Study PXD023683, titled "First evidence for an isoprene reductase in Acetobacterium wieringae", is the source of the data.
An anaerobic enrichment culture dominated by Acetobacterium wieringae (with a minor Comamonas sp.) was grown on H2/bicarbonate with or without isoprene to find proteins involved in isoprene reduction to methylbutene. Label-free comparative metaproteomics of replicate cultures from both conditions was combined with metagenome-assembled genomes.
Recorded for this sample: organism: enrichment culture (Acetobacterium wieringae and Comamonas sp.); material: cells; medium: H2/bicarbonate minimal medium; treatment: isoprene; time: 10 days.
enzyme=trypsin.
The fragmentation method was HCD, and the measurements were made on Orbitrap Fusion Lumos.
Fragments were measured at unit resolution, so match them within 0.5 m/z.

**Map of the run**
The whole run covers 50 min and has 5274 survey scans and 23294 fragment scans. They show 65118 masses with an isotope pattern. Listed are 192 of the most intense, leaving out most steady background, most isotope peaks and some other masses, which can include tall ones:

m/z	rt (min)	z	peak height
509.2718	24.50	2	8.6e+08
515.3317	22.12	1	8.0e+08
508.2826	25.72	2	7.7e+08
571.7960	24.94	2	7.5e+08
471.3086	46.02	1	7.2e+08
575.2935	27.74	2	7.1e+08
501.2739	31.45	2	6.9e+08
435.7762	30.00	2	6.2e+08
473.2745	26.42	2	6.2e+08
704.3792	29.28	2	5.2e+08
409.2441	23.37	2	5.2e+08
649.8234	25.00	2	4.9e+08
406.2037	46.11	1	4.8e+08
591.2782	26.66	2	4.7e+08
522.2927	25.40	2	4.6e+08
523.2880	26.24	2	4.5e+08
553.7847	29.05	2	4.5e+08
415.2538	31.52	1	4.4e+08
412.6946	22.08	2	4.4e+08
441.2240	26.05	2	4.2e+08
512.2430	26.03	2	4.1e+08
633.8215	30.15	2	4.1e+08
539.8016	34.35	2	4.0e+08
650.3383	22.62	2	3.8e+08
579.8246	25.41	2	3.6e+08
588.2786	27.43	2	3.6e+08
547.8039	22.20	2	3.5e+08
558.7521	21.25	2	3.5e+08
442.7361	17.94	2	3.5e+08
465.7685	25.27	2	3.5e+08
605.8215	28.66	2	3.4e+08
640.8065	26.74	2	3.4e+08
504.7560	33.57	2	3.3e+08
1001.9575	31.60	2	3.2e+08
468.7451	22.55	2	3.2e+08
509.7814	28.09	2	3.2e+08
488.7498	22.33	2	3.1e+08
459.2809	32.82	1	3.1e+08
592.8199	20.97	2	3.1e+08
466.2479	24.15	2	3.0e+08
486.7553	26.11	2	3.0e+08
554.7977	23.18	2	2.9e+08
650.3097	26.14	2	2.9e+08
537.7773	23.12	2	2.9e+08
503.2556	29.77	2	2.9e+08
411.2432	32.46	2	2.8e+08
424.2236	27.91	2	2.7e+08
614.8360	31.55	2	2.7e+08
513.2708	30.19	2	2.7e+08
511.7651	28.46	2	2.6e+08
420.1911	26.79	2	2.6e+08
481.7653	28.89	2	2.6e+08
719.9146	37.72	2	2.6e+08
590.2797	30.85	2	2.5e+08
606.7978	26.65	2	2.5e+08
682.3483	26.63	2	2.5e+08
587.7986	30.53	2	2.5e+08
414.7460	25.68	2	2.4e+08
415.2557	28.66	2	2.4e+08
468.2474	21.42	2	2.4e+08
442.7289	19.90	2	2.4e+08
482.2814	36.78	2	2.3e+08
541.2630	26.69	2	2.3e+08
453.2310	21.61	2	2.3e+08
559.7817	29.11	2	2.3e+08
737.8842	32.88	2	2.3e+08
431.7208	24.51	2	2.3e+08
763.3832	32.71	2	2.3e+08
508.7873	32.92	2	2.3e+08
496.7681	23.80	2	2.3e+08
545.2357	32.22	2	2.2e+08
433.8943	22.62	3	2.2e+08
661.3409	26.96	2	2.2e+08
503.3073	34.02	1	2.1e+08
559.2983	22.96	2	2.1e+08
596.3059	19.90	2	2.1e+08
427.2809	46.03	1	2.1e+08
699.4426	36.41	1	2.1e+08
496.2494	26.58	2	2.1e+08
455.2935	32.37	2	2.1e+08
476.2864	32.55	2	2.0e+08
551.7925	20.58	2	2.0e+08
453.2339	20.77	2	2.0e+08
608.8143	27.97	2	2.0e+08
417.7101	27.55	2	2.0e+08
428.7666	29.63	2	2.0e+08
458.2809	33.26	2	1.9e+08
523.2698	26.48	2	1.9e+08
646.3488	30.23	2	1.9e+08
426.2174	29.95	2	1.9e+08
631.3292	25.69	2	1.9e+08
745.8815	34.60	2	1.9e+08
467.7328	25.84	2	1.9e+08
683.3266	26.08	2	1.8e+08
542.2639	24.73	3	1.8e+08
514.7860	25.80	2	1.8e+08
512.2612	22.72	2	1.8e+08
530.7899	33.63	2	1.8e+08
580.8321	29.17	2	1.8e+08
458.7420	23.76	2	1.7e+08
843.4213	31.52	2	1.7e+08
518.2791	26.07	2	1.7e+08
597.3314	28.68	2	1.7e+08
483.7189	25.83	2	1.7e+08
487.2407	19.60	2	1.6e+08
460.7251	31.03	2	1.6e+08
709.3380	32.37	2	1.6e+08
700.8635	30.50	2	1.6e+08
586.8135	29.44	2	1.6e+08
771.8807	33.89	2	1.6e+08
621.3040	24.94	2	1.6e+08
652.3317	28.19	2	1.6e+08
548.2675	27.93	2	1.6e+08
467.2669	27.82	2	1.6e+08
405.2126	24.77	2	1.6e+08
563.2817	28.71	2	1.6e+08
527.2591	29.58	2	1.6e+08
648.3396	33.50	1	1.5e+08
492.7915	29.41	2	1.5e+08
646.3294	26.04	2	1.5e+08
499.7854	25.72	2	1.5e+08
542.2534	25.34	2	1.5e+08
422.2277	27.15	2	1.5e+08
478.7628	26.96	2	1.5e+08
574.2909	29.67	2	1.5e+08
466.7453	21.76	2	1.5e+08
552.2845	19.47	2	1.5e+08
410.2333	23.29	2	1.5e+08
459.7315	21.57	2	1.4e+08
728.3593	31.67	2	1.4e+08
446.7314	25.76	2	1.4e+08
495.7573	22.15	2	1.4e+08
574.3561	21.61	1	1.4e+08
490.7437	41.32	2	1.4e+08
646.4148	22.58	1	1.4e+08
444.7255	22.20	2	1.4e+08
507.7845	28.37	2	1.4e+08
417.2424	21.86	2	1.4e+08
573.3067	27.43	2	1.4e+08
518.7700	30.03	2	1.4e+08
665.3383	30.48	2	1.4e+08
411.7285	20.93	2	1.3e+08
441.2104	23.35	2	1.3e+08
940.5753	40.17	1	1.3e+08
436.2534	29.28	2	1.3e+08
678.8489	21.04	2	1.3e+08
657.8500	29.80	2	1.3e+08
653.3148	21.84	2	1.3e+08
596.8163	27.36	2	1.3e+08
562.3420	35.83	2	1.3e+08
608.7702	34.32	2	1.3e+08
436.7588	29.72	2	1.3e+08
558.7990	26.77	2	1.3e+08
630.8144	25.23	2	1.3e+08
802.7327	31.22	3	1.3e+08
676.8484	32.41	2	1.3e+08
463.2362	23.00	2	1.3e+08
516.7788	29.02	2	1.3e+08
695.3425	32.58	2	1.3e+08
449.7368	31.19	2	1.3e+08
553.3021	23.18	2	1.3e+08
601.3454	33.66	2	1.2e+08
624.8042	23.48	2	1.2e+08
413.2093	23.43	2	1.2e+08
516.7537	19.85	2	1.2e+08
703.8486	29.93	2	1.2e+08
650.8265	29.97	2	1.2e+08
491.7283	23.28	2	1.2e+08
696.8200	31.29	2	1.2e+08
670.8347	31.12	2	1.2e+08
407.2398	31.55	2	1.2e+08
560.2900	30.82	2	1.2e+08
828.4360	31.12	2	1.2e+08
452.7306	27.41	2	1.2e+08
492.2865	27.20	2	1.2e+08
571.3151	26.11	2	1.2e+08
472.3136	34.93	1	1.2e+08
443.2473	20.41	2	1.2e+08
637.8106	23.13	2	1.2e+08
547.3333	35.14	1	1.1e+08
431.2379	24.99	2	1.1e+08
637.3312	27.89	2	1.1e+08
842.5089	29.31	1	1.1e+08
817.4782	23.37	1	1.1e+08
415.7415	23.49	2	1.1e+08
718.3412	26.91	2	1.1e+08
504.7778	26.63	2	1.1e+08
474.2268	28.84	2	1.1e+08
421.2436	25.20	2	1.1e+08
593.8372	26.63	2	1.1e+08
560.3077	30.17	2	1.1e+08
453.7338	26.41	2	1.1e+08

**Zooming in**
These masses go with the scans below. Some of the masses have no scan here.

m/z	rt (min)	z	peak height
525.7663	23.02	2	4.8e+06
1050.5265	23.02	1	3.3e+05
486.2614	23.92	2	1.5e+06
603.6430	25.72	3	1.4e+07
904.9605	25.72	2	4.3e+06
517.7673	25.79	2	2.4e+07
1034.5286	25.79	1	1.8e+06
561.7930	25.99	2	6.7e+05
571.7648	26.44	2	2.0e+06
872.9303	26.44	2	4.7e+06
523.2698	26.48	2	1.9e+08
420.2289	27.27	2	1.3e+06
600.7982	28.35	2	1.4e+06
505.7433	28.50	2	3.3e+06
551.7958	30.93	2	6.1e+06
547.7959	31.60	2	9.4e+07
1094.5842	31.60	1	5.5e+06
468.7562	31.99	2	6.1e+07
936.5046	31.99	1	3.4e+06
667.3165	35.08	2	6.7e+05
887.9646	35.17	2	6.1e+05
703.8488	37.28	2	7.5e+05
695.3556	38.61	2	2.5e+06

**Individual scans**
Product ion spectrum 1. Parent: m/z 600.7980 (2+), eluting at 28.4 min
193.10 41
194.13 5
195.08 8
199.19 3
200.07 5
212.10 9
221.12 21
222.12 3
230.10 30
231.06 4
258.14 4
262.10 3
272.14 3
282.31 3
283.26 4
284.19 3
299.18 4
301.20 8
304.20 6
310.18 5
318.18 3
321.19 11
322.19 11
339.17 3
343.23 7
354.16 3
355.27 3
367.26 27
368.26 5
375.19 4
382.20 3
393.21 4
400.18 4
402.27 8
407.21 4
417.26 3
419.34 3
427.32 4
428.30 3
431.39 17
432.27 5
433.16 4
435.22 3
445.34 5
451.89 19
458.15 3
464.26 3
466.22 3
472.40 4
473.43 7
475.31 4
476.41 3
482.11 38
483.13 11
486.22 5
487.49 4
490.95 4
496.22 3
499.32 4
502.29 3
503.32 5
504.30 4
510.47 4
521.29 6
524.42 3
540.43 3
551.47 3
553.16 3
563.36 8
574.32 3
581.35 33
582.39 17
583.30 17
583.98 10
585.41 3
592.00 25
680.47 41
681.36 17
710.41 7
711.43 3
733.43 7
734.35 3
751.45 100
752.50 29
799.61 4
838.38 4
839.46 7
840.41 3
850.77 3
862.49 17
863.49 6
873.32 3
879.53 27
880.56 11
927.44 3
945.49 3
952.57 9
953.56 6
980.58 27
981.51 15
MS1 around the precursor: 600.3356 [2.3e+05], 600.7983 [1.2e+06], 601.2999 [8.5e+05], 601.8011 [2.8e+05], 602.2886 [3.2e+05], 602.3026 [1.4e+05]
Hits: {"GYTQAVVDGYK": 0.99}
Matched peaks: 193.10 is a2 | 221.12 is b2 | 304.20 is b3-H2O | 310.18 is y2 | 322.19 is b3 | 367.26 is y3 | 368.26 is y3+i | 431.39 is y8-H2O(2+) | 464.26 is y4-H2O | 482.11 is y4 or y9-H2O(2+) | 503.32 is b5-H2O | 521.29 is b5 | 581.35 is y5 | 592.00 is p-H2O(2+) | 680.47 is y6 | 681.36 is y6+i | 733.43 is y7-H2O | 751.45 is y7 | 752.50 is y7+i | 862.49 is y8-NH3 | 879.53 is y8 | 880.56 is y8+i | 980.58 is y9 | 981.51 is y9+i

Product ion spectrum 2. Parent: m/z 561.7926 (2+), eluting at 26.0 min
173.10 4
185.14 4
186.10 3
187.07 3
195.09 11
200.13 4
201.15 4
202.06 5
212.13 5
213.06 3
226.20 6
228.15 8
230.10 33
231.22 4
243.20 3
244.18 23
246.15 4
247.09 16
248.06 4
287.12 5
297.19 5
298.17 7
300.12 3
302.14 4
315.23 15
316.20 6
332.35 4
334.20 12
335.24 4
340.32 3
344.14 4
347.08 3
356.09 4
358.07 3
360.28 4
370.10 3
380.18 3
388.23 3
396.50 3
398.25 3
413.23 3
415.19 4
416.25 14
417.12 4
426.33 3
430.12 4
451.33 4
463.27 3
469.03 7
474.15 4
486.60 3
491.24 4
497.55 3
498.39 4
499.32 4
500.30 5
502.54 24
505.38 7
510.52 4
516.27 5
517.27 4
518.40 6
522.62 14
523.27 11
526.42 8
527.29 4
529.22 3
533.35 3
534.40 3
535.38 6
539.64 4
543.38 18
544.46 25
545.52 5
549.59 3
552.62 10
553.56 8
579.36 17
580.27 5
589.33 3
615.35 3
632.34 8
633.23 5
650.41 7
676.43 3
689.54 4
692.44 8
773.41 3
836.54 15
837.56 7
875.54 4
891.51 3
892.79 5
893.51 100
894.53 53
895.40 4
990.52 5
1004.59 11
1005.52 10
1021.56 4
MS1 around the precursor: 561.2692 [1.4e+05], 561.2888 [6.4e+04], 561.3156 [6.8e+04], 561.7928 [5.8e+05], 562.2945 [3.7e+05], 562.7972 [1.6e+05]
Hits: {"TQGGSLYTAPK": 0.99}
Matched peaks: 202.06 is a2 | 212.13 is b2-H2O | 226.20 is y2-H2O | 230.10 is b2 | 244.18 is y2 | 287.12 is b3 | 297.19 is y3-H2O | 298.17 is y3-NH3 | 315.23 is y3 | 344.14 is b4 | 398.25 is y4-H2O | 413.23 is b5-H2O | 416.25 is y4 | 417.12 is y4+i | 502.54 is y10-H2O(2+) | 526.42 is b6-H2O | 552.62 is p-H2O(2+) | 579.36 is y5 | 580.27 is y5+i | 692.44 is y6 | 836.54 is y8 | 837.56 is y8+i | 875.54 is y9-H2O | 893.51 is y9 | 894.53 is y9+i | 1004.59 is y10-NH3 | 1021.56 is y10

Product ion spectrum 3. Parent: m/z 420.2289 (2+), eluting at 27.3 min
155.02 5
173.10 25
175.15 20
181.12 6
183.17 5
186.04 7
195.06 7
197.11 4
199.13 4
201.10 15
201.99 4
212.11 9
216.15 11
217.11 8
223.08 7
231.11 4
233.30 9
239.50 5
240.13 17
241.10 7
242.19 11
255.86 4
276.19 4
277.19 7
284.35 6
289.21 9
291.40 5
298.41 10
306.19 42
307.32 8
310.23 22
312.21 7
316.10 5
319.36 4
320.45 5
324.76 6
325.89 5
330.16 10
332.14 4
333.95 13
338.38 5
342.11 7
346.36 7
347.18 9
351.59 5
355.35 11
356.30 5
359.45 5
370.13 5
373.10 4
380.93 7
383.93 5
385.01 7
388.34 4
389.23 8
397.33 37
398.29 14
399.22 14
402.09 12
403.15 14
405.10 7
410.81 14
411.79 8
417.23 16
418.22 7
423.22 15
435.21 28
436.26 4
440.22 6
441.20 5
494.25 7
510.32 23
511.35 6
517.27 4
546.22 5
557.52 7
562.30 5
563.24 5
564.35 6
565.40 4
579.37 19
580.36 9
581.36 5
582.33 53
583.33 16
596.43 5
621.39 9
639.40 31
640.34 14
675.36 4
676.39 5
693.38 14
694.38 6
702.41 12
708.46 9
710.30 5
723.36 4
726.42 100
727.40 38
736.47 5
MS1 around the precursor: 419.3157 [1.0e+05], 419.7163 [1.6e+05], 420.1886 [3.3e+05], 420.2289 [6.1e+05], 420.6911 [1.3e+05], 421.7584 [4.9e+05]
Hits: {"LSELSYK": 0.98}
Matched peaks: 173.10 is a2 | 183.17 is b2-H2O | 201.10 is b2 | 310.23 is y2 | 312.21 is b3-H2O | 330.16 is b3 | 397.33 is y3 | 510.32 is y4 | 511.35 is y4+i | 621.39 is y5-H2O | 639.40 is y5 | 640.34 is y5+i | 675.36 is b6-H2O | 693.38 is b6 | 694.38 is b6+i | 726.42 is y6 | 727.40 is y6+i

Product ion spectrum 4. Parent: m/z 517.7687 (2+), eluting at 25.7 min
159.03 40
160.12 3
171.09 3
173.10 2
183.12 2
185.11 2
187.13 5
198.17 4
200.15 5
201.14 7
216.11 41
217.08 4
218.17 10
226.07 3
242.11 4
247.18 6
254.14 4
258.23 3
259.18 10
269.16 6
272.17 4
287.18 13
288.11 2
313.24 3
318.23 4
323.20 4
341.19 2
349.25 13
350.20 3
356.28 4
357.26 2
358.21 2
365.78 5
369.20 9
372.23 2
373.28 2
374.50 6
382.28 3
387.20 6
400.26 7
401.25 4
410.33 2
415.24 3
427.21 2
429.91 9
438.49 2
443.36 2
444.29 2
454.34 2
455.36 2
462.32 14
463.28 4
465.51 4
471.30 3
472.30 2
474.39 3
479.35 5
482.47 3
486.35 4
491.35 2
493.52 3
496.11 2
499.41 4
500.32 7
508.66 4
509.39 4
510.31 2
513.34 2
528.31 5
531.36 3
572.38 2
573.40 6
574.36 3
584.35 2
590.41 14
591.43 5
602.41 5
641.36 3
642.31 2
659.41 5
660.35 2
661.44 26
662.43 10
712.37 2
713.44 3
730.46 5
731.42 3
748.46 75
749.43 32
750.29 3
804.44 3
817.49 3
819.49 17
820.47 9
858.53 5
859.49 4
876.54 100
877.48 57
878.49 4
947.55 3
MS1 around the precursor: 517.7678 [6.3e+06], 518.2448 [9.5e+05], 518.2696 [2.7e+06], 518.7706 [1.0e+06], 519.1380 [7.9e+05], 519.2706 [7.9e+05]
Hits: {"SAGASAQLMAK": 0.99}
Matched peaks: 159.03 is b2 | 198.17 is b3-H2O | 200.15 is y2-H2O | 201.14 is y2-NH3 | 216.11 is b3 | 218.17 is y2 | 259.18 is a4 | 269.16 is b4-H2O | 287.18 is b4 | 349.25 is y3 | 350.20 is y3+i | 356.28 is b5-H2O | 427.21 is b6-H2O | 429.91 is y9-H2O(2+) | 444.29 is y4-H2O | 462.32 is y4 | 463.28 is y4+i | 590.41 is y5 | 591.43 is y5+i | 661.44 is y6 | 662.43 is y6+i | 730.46 is y7-H2O | 748.46 is y7 | 749.43 is y7+i | 817.49 is b9 | 819.49 is y8 | 820.47 is y8+i | 858.53 is y9-H2O | 876.54 is y9 | 877.48 is y9+i | 947.55 is y10

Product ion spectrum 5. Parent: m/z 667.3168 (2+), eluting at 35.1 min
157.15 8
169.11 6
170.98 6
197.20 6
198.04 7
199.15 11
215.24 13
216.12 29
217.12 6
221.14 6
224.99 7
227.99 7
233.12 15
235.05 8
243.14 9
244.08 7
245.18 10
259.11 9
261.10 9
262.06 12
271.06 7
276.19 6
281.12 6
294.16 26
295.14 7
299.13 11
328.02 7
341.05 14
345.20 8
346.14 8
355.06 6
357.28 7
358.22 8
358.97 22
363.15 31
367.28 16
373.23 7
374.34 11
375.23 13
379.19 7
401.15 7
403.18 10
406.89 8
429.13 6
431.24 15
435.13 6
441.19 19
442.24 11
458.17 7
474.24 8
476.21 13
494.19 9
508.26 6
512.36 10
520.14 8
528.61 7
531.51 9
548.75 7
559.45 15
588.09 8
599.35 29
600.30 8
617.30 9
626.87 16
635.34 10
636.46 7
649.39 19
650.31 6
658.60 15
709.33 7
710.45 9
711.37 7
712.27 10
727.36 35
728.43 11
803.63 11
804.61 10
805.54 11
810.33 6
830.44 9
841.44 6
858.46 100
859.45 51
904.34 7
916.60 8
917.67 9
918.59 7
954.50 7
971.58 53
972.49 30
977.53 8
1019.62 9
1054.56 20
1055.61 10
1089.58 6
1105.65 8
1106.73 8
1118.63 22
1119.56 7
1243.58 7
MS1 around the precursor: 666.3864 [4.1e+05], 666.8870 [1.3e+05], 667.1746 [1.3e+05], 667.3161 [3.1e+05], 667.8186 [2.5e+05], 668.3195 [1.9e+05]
Hits: {"TNM(ox)IMQSAFFK": 0.99}
Matched peaks: 198.04 is b2-H2O | 199.15 is b2-NH3 | 216.12 is b2 | 276.19 is y2-H2O | 294.16 is y2 | 345.20 is b3-H2O | 346.14 is b3-NH3 | 363.15 is b3 | 441.19 is y3 | 458.17 is b4-H2O | 476.21 is b4 | 512.36 is y4 | 599.35 is y5 | 600.30 is y5+i | 658.60 is p-H2O(2+) | 709.33 is y6-H2O | 727.36 is y6 | 728.43 is y6+i | 841.44 is y7-NH3 | 858.46 is y7 | 859.45 is y7+i | 954.50 is y8-NH3 | 971.58 is y8 | 972.49 is y8+i | 1118.63 is y9 | 1119.56 is y9+i

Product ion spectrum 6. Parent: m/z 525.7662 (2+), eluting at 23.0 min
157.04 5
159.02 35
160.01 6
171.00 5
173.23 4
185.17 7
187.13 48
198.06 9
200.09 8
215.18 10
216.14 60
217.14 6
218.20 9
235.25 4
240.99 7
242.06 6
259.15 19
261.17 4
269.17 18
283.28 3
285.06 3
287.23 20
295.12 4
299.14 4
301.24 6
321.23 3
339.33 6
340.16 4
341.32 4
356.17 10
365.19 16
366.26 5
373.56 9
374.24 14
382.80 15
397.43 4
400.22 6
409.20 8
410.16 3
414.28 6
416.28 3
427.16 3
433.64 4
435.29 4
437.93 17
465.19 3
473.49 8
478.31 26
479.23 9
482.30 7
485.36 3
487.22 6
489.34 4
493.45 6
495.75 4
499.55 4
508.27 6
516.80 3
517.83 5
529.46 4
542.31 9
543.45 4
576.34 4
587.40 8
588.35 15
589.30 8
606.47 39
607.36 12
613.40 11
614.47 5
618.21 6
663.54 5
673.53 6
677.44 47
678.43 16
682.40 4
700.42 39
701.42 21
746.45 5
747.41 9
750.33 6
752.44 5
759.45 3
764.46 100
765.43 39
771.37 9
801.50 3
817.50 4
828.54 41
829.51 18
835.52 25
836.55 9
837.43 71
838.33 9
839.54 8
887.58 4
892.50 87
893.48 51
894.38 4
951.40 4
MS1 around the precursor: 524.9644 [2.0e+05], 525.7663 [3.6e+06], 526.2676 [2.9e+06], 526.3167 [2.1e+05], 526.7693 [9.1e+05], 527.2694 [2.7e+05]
Compared with scan 4, this peptide measures about 16.00 Da heavier. Shared peaks include scan 4's b2, b3, b4 and y2. Shifted by that mass: that scan's y3 to 365.19, y4 to 478.31, y5 to 606.47, y6 to 677.44, y7 to 764.46.
Hits: {"SAGASAQLM(ox)AK": 0.99}
Matched peaks: 159.02 is b2 | 198.06 is b3-H2O | 216.14 is b3 | 218.20 is y2 | 259.15 is a4 | 269.17 is b4-H2O | 287.23 is b4 | 356.17 is b5-H2O | 365.19 is y3 | 366.26 is y3+i | 374.24 is b5 | 382.80 is y7(2+) | 427.16 is b6-H2O | 437.93 is y9-H2O(2+) | 473.49 is y10-H2O(2+) | 478.31 is y4 | 479.23 is y4+i | 588.35 is y5-H2O | 606.47 is y5 | 607.36 is y5+i | 677.44 is y6 | 678.43 is y6+i | 746.45 is y7-H2O | 747.41 is y7-NH3 | 764.46 is y7 | 765.43 is y7+i | 817.50 is y8-H2O | 835.52 is y8 | 836.55 is y8+i | 892.50 is y9 | 893.48 is y9+i

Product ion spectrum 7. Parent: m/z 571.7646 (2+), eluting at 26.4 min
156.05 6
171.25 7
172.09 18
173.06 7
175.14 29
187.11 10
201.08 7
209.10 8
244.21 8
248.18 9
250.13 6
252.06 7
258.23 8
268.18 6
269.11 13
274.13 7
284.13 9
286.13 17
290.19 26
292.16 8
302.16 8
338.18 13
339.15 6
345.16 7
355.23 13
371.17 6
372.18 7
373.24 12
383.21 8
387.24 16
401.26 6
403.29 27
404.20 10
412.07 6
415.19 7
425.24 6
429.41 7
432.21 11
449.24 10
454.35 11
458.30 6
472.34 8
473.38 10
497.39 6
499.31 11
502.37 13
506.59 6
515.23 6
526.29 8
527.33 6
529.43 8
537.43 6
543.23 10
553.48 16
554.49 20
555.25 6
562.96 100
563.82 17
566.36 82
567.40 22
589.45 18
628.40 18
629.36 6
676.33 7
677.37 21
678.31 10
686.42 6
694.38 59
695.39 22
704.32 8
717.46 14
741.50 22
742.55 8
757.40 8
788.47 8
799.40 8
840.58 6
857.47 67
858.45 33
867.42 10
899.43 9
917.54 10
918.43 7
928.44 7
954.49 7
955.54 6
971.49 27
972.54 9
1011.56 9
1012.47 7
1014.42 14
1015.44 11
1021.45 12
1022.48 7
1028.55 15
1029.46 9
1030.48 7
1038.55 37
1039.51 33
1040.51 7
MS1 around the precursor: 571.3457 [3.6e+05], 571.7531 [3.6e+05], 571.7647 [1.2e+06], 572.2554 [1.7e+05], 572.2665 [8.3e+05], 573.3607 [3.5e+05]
Hits: {"NGNYQYIDR": 0.99}
Matched peaks: 172.09 is b2 | 175.14 is y1 | 258.23 is a3 | 268.18 is b3-H2O | 269.11 is b3-NH3 | 286.13 is b3 | 290.19 is y2 | 403.29 is y3 | 404.20 is y3+i | 432.21 is b4-NH3 | 449.24 is b4 | 562.96 is p-H2O(2+) | 566.36 is y4 | 567.40 is y4+i | 676.33 is y5-H2O | 677.37 is y5-NH3 | 678.31 is y5-NH3+i | 694.38 is y5 | 695.39 is y5+i | 857.47 is y6 | 858.45 is y6+i | 954.49 is y7-NH3 | 971.49 is y7 | 972.54 is y7+i | 1028.55 is y8 | 1029.46 is y8+i

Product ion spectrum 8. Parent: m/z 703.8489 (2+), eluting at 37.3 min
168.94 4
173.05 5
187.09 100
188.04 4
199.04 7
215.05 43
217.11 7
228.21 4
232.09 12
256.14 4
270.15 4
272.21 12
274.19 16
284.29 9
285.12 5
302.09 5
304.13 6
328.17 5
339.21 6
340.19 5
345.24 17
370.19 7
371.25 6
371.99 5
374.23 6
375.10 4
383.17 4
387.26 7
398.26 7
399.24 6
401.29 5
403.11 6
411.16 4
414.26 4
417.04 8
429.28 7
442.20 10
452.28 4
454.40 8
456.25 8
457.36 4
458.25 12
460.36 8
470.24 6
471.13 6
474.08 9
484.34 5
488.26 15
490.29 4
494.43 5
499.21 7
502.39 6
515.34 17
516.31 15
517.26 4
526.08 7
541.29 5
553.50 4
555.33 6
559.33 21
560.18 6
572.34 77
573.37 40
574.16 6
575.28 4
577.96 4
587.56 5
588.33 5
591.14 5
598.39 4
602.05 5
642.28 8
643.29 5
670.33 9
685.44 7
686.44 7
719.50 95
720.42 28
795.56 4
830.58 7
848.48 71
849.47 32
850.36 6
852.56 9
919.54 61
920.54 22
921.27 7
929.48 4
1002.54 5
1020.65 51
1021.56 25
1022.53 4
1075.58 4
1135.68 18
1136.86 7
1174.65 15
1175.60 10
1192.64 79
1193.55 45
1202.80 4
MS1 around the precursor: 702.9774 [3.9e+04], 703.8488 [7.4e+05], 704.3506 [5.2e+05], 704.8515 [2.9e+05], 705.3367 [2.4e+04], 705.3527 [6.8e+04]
Hits: {"DVGDTAEFGGLLGR": 0.99}
Matched peaks: 187.09 is a2 | 215.05 is b2 | 232.09 is y2 | 272.21 is b3 | 345.24 is y3 | 387.26 is b4 | 458.25 is y4 | 460.36 is y9(2+) or a5 | 470.24 is b5-H2O | 488.26 is b5 | 515.34 is y5 | 541.29 is b6-H2O | 555.33 is y6-NH3 | 559.33 is b6 | 560.18 is b6+i | 572.34 is y6 | 670.33 is b7-H2O | 719.50 is y7 | 720.42 is y7+i | 830.58 is y8-H2O | 848.48 is y8 | 849.47 is y8+i | 919.54 is y9 | 920.54 is y9+i | 1002.54 is y10-H2O | 1020.65 is y10 | 1021.56 is y10+i | 1135.68 is y11 | 1136.86 is y11+i | 1174.65 is y12-H2O | 1192.64 is y12 | 1193.55 is y12+i

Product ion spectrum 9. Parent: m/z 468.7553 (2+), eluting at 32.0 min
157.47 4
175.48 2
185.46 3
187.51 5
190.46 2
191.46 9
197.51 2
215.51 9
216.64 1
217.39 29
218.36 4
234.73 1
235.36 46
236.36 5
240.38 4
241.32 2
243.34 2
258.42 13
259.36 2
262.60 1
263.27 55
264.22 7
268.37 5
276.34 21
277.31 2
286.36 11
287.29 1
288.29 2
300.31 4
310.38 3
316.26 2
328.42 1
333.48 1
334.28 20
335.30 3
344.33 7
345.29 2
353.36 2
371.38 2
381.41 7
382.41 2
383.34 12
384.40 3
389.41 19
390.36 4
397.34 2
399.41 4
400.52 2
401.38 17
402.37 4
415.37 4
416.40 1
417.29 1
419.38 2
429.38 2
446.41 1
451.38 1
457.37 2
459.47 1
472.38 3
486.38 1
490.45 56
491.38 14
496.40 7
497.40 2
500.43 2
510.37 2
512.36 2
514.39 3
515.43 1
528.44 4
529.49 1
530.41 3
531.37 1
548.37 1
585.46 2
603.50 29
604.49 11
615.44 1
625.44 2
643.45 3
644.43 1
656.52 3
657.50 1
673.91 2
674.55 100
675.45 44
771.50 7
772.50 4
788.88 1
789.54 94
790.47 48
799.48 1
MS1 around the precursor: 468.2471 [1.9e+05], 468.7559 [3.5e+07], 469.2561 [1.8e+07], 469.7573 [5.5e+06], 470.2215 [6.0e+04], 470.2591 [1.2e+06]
Hits: {"FDAITLEK": 0.99}
Matched peaks: 235.36 is a2 | 263.27 is b2 | 276.34 is y2 | 334.28 is b3 | 371.38 is y3-H2O | 389.41 is y3 | 390.36 is y3+i | 419.38 is a4 | 472.38 is y4-H2O | 490.45 is y4 | 491.38 is y4+i | 530.41 is b5-H2O | 531.37 is b5-H2O+i | 603.50 is y5 | 604.49 is y5+i | 643.45 is b6-H2O | 644.43 is b6-H2O+i | 656.52 is y6-H2O | 674.55 is y6 | 675.45 is y6+i | 771.50 is y7-H2O | 789.54 is y7

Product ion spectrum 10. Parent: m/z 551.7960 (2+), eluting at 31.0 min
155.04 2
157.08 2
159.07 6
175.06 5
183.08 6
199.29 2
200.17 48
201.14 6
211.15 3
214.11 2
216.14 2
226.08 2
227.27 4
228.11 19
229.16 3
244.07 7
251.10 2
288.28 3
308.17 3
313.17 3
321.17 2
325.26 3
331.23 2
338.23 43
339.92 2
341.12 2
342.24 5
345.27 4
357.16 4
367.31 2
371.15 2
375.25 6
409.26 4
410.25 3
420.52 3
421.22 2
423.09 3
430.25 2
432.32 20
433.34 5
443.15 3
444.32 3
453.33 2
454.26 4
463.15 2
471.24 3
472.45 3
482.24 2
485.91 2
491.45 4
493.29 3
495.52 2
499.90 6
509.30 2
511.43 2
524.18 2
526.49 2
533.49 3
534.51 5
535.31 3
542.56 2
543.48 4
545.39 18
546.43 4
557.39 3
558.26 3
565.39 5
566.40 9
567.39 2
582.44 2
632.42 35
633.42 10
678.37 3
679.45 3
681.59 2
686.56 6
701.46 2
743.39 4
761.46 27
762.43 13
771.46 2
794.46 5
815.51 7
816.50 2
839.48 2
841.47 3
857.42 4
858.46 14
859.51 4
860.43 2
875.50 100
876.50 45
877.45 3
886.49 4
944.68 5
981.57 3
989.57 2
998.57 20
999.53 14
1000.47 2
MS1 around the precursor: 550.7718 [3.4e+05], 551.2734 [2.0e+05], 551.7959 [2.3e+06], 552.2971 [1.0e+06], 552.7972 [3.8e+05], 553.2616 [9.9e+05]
Hits: {"NLNESLGSLR": 0.99}
Matched peaks: 200.17 is a2 | 211.15 is b2-NH3 | 228.11 is b2 | 288.28 is y2 | 325.26 is b3-NH3 | 342.24 is b3 | 375.25 is y3 | 432.32 is y4 | 433.34 is y4+i | 453.33 is b4-H2O | 454.26 is b4-NH3 | 471.24 is b4 | 545.39 is y5 | 546.43 is y5+i | 558.26 is b5 | 632.42 is y6 | 633.42 is y6+i | 761.46 is y7 | 762.43 is y7+i | 815.51 is b8 | 816.50 is b8+i | 858.46 is y8-NH3 | 859.51 is y8-NH3+i | 875.50 is y8 | 876.50 is y8+i

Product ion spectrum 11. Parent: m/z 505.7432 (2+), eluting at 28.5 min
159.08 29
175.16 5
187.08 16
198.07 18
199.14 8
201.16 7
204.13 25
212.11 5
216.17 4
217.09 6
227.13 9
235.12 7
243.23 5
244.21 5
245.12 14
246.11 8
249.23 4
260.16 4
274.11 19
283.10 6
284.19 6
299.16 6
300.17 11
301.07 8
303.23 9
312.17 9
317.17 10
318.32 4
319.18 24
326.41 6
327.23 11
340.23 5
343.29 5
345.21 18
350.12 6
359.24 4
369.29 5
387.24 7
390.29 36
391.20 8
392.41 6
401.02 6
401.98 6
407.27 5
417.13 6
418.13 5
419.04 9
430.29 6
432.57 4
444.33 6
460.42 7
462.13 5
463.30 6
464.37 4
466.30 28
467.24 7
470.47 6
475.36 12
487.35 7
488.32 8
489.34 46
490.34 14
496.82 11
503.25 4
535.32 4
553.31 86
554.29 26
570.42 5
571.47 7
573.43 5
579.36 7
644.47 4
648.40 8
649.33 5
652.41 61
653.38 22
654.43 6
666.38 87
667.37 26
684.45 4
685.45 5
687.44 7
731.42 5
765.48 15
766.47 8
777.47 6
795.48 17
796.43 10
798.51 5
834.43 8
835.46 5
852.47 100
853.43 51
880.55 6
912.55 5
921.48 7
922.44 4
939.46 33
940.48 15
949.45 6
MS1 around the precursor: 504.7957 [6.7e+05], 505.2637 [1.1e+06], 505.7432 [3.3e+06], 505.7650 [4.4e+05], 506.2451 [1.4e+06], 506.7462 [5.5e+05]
Hits: {"ASGELSFDGK": 0.99}
Matched peaks: 159.08 is b2 | 187.08 is y2-NH3 | 198.07 is b3-H2O | 204.13 is y2 | 216.17 is b3 | 317.17 is a4 | 319.18 is y3 | 327.23 is b4-H2O | 345.21 is b4 | 430.29 is a5 | 466.30 is y4 | 467.24 is y4+i | 496.82 is p-H2O(2+) | 535.32 is y5-H2O | 553.31 is y5 | 554.29 is y5+i | 648.40 is y6-H2O | 666.38 is y6 | 667.37 is y6+i | 777.47 is y7-H2O | 795.48 is y7 | 796.43 is y7+i | 834.43 is y8-H2O | 852.47 is y8 | 853.43 is y8+i | 921.48 is y9-H2O | 939.46 is y9 | 940.48 is y9+i

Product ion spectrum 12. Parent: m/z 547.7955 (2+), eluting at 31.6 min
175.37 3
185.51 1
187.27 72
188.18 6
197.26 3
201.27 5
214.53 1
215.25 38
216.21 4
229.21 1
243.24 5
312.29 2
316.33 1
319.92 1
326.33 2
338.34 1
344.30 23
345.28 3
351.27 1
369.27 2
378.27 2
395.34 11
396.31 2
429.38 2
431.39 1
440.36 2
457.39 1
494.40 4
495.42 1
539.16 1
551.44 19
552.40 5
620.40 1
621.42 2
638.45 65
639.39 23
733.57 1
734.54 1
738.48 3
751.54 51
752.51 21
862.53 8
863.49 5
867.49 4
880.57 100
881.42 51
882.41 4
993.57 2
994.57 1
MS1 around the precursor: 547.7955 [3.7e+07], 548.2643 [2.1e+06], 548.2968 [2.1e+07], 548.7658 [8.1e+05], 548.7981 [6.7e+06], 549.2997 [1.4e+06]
Hits: {"TLEISGVGYR": 0.99}
Matched peaks: 175.37 is y1 | 187.27 is a2 | 197.26 is b2-H2O | 215.25 is b2 | 326.33 is b3-H2O | 338.34 is y2 | 344.30 is b3 | 395.34 is y3 | 396.31 is y3+i | 494.40 is y4 | 495.42 is y4+i | 551.44 is y5 | 552.40 is y5+i | 638.45 is y6 | 639.39 is y6+i | 751.54 is y7 | 752.51 is y7+i | 862.53 is y8-H2O | 880.57 is y8 | 881.42 is y8+i | 993.57 is y9 | 994.57 is y9+i

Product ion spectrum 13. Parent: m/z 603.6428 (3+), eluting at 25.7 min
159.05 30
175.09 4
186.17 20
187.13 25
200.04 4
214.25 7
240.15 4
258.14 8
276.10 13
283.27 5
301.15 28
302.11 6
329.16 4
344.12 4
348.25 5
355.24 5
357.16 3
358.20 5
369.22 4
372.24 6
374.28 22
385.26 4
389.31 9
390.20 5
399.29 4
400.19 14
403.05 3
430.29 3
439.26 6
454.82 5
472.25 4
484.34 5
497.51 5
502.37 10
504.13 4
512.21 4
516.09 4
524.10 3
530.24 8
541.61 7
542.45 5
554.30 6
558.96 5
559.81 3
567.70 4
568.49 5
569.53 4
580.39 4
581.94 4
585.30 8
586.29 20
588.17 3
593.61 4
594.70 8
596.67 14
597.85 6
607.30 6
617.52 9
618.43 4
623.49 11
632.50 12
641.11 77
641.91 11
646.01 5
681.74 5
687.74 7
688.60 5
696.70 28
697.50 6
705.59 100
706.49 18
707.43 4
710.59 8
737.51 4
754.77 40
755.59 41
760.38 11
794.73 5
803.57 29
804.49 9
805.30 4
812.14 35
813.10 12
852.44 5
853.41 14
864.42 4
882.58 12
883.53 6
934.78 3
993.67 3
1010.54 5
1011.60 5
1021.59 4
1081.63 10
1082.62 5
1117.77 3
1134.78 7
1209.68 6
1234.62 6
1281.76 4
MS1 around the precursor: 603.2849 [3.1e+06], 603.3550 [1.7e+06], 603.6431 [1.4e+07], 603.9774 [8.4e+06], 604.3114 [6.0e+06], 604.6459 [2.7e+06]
Hits: {"DANVEAQAQKHDIIEK": 0.99}
Matched peaks: 159.05 is a2 | 187.13 is b2 | 258.14 is y2-H2O | 276.10 is y2 | 301.15 is b3 | 389.31 is y3 | 400.19 is b4 | 484.34 is y4-H2O | 502.37 is y4 | 617.52 is y5 | 618.43 is y5+i | 641.11 is y11(2+) | 705.59 is y12(2+) | 754.77 is y13(2+) | 812.14 is y14(2+) | 882.58 is y7 | 883.53 is y7+i | 1010.54 is y8 | 1081.63 is y9 | 1082.62 is y9+i | 1209.68 is y10

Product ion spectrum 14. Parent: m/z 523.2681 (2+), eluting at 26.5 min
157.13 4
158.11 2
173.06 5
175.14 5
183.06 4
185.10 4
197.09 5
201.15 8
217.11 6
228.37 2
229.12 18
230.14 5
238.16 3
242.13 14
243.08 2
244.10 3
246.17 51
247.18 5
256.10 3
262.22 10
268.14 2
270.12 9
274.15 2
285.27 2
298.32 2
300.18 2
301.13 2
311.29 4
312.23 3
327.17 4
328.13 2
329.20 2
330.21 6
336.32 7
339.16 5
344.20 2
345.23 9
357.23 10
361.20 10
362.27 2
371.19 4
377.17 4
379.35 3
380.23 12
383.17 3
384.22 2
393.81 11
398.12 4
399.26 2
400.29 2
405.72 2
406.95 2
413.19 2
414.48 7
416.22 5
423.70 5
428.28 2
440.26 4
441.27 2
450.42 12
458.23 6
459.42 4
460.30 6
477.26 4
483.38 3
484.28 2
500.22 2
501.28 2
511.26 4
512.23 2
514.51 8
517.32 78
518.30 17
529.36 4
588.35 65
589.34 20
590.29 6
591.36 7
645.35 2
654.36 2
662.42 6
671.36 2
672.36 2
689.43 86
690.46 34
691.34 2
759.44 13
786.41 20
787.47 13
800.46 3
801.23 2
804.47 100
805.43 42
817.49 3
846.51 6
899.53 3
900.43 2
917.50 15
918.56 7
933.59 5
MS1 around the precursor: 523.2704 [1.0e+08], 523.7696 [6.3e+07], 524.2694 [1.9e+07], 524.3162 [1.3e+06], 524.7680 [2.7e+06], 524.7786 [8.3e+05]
Hits: {"GALDTAGVDAR": 0.99}
Matched peaks: 157.13 is y1-H2O | 175.14 is y1 | 229.12 is y2-NH3 | 242.13 is b3 | 246.17 is y2 | 339.16 is b4-H2O | 344.20 is y3-NH3 | 345.23 is y7(2+) | 357.23 is b4 | 361.20 is y3 | 362.27 is y3+i | 393.81 is y8-H2O(2+) | 440.26 is b5-H2O | 450.42 is y9-H2O(2+) | 458.23 is b5 | 460.30 is y4 | 511.26 is b6-H2O | 517.32 is y5 | 518.30 is y5+i | 529.36 is b6 | 588.35 is y6 | 589.34 is y6+i | 671.36 is y7-H2O | 689.43 is y7 | 690.46 is y7+i | 786.41 is y8-H2O | 787.47 is y8-H2O+i | 800.46 is b9 | 804.47 is y8 | 805.43 is y8+i | 899.53 is y9-H2O | 917.50 is y9 | 918.56 is y9+i

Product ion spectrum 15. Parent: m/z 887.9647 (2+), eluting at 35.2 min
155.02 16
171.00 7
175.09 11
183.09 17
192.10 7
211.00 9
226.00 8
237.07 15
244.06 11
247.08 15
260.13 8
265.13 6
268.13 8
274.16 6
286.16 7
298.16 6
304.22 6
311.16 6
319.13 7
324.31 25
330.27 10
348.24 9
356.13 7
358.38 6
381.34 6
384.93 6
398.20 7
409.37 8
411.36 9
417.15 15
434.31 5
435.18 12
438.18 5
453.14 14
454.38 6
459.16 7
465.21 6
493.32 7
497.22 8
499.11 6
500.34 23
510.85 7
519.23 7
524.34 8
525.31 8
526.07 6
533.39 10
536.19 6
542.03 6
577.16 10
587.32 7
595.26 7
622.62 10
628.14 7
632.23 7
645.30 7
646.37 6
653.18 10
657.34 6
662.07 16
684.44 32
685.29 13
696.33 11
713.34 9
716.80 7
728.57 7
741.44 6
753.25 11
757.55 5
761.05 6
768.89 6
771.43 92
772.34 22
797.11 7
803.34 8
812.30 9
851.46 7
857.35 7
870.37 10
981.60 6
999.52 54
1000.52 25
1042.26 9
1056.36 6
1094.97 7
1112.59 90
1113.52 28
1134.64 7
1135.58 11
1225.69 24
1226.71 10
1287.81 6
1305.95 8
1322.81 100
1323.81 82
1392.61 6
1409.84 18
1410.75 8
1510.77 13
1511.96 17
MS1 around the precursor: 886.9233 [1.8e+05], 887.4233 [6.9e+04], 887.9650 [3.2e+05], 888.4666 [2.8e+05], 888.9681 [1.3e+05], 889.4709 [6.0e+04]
Hits: {"YTTSPILLDSPSPEVR": 0.99}
Matched peaks: 175.09 is y1 | 237.07 is a2 | 247.08 is b2-H2O | 265.13 is b2 | 274.16 is y2 | 348.24 is b3-H2O | 435.18 is b4-H2O | 453.14 is b4 | 500.34 is y4 | 587.32 is y5 | 645.30 is b6-H2O | 662.07 is y12(2+) | 684.44 is y6 | 685.29 is y6+i | 771.43 is y7 | 772.34 is y7+i | 981.60 is y9-H2O | 999.52 is y9 | 1000.52 is y9+i | 1112.59 is y10 | 1113.52 is y10+i | 1225.69 is y11 | 1226.71 is y11+i | 1322.81 is y12 | 1323.81 is y12+i | 1409.84 is y13 | 1410.75 is y13+i | 1510.77 is y14

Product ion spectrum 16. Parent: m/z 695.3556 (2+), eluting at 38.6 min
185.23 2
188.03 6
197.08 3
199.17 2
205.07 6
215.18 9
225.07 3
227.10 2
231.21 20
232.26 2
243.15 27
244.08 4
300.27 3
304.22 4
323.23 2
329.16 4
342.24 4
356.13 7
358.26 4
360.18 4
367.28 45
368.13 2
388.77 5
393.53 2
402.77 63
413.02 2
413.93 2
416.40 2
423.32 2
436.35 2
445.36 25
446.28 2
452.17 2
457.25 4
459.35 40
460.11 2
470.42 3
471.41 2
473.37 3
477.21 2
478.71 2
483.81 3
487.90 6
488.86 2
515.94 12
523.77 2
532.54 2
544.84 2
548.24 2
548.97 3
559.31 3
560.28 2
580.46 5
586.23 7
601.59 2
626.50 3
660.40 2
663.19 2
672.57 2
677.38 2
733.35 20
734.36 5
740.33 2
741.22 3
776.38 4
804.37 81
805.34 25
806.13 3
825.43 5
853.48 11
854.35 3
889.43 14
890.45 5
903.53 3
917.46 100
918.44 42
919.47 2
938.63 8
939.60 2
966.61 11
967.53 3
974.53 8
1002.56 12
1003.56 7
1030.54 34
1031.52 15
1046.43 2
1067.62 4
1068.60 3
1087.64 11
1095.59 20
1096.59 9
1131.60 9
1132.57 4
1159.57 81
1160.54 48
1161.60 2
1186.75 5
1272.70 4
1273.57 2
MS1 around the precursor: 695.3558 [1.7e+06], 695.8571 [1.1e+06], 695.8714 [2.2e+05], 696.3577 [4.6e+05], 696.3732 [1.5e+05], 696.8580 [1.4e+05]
Hits: {"RGDGAEM(ox)AIIELV": 0.90, "RGDGAM(ox)EAIIELV": 0.05}
Matched peaks (first sequence): 197.08 is b2-NH3 | 231.21 is y2 | 329.16 is b3 | 342.24 is y3-H2O | 358.26 is a4 | 360.18 is y3 | 367.28 is b7(2+) | 402.77 is b8(2+) | 457.25 is b5 | 459.35 is b9(2+) | 473.37 is y4 | 515.94 is b10(2+) | 586.23 is b6 | 733.35 is b7 | 734.36 is b7+i | 776.38 is a8 | 804.37 is b8 or y7 | 889.43 is a9 | 917.46 is b9 | 918.44 is b9+i | 1002.56 is a10 | 1030.54 is b10 | 1031.52 is b10+i | 1131.60 is a11 | 1159.57 is b11 | 1160.54 is b11+i | 1272.70 is b12 | 1273.57 is b12+i

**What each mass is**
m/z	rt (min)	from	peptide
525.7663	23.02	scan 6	SAGASAQLM(ox)AK
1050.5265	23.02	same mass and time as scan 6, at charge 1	SAGASAQLM(ox)AK
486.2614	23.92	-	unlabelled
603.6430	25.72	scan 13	DANVEAQAQKHDIIEK
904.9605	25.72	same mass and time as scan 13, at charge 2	DANVEAQAQKHDIIEK
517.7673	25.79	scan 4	SAGASAQLMAK
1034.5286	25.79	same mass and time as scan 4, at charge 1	SAGASAQLMAK
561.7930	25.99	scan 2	TQGGSLYTAPK
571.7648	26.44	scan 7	NGNYQYIDR
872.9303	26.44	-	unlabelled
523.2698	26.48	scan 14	GALDTAGVDAR
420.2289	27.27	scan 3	LSELSYK
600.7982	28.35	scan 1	GYTQAVVDGYK
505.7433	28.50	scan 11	ASGELSFDGK
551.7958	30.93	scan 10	NLNESLGSLR
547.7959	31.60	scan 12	TLEISGVGYR
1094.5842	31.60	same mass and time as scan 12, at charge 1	TLEISGVGYR
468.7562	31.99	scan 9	FDAITLEK
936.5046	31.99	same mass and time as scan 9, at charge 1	FDAITLEK
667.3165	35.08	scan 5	TNM(ox)IMQSAFFK
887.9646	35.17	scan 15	YTTSPILLDSPSPEVR
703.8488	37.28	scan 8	DVGDTAEFGGLLGR
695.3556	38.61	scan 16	RGDGAEM(ox)AIIELV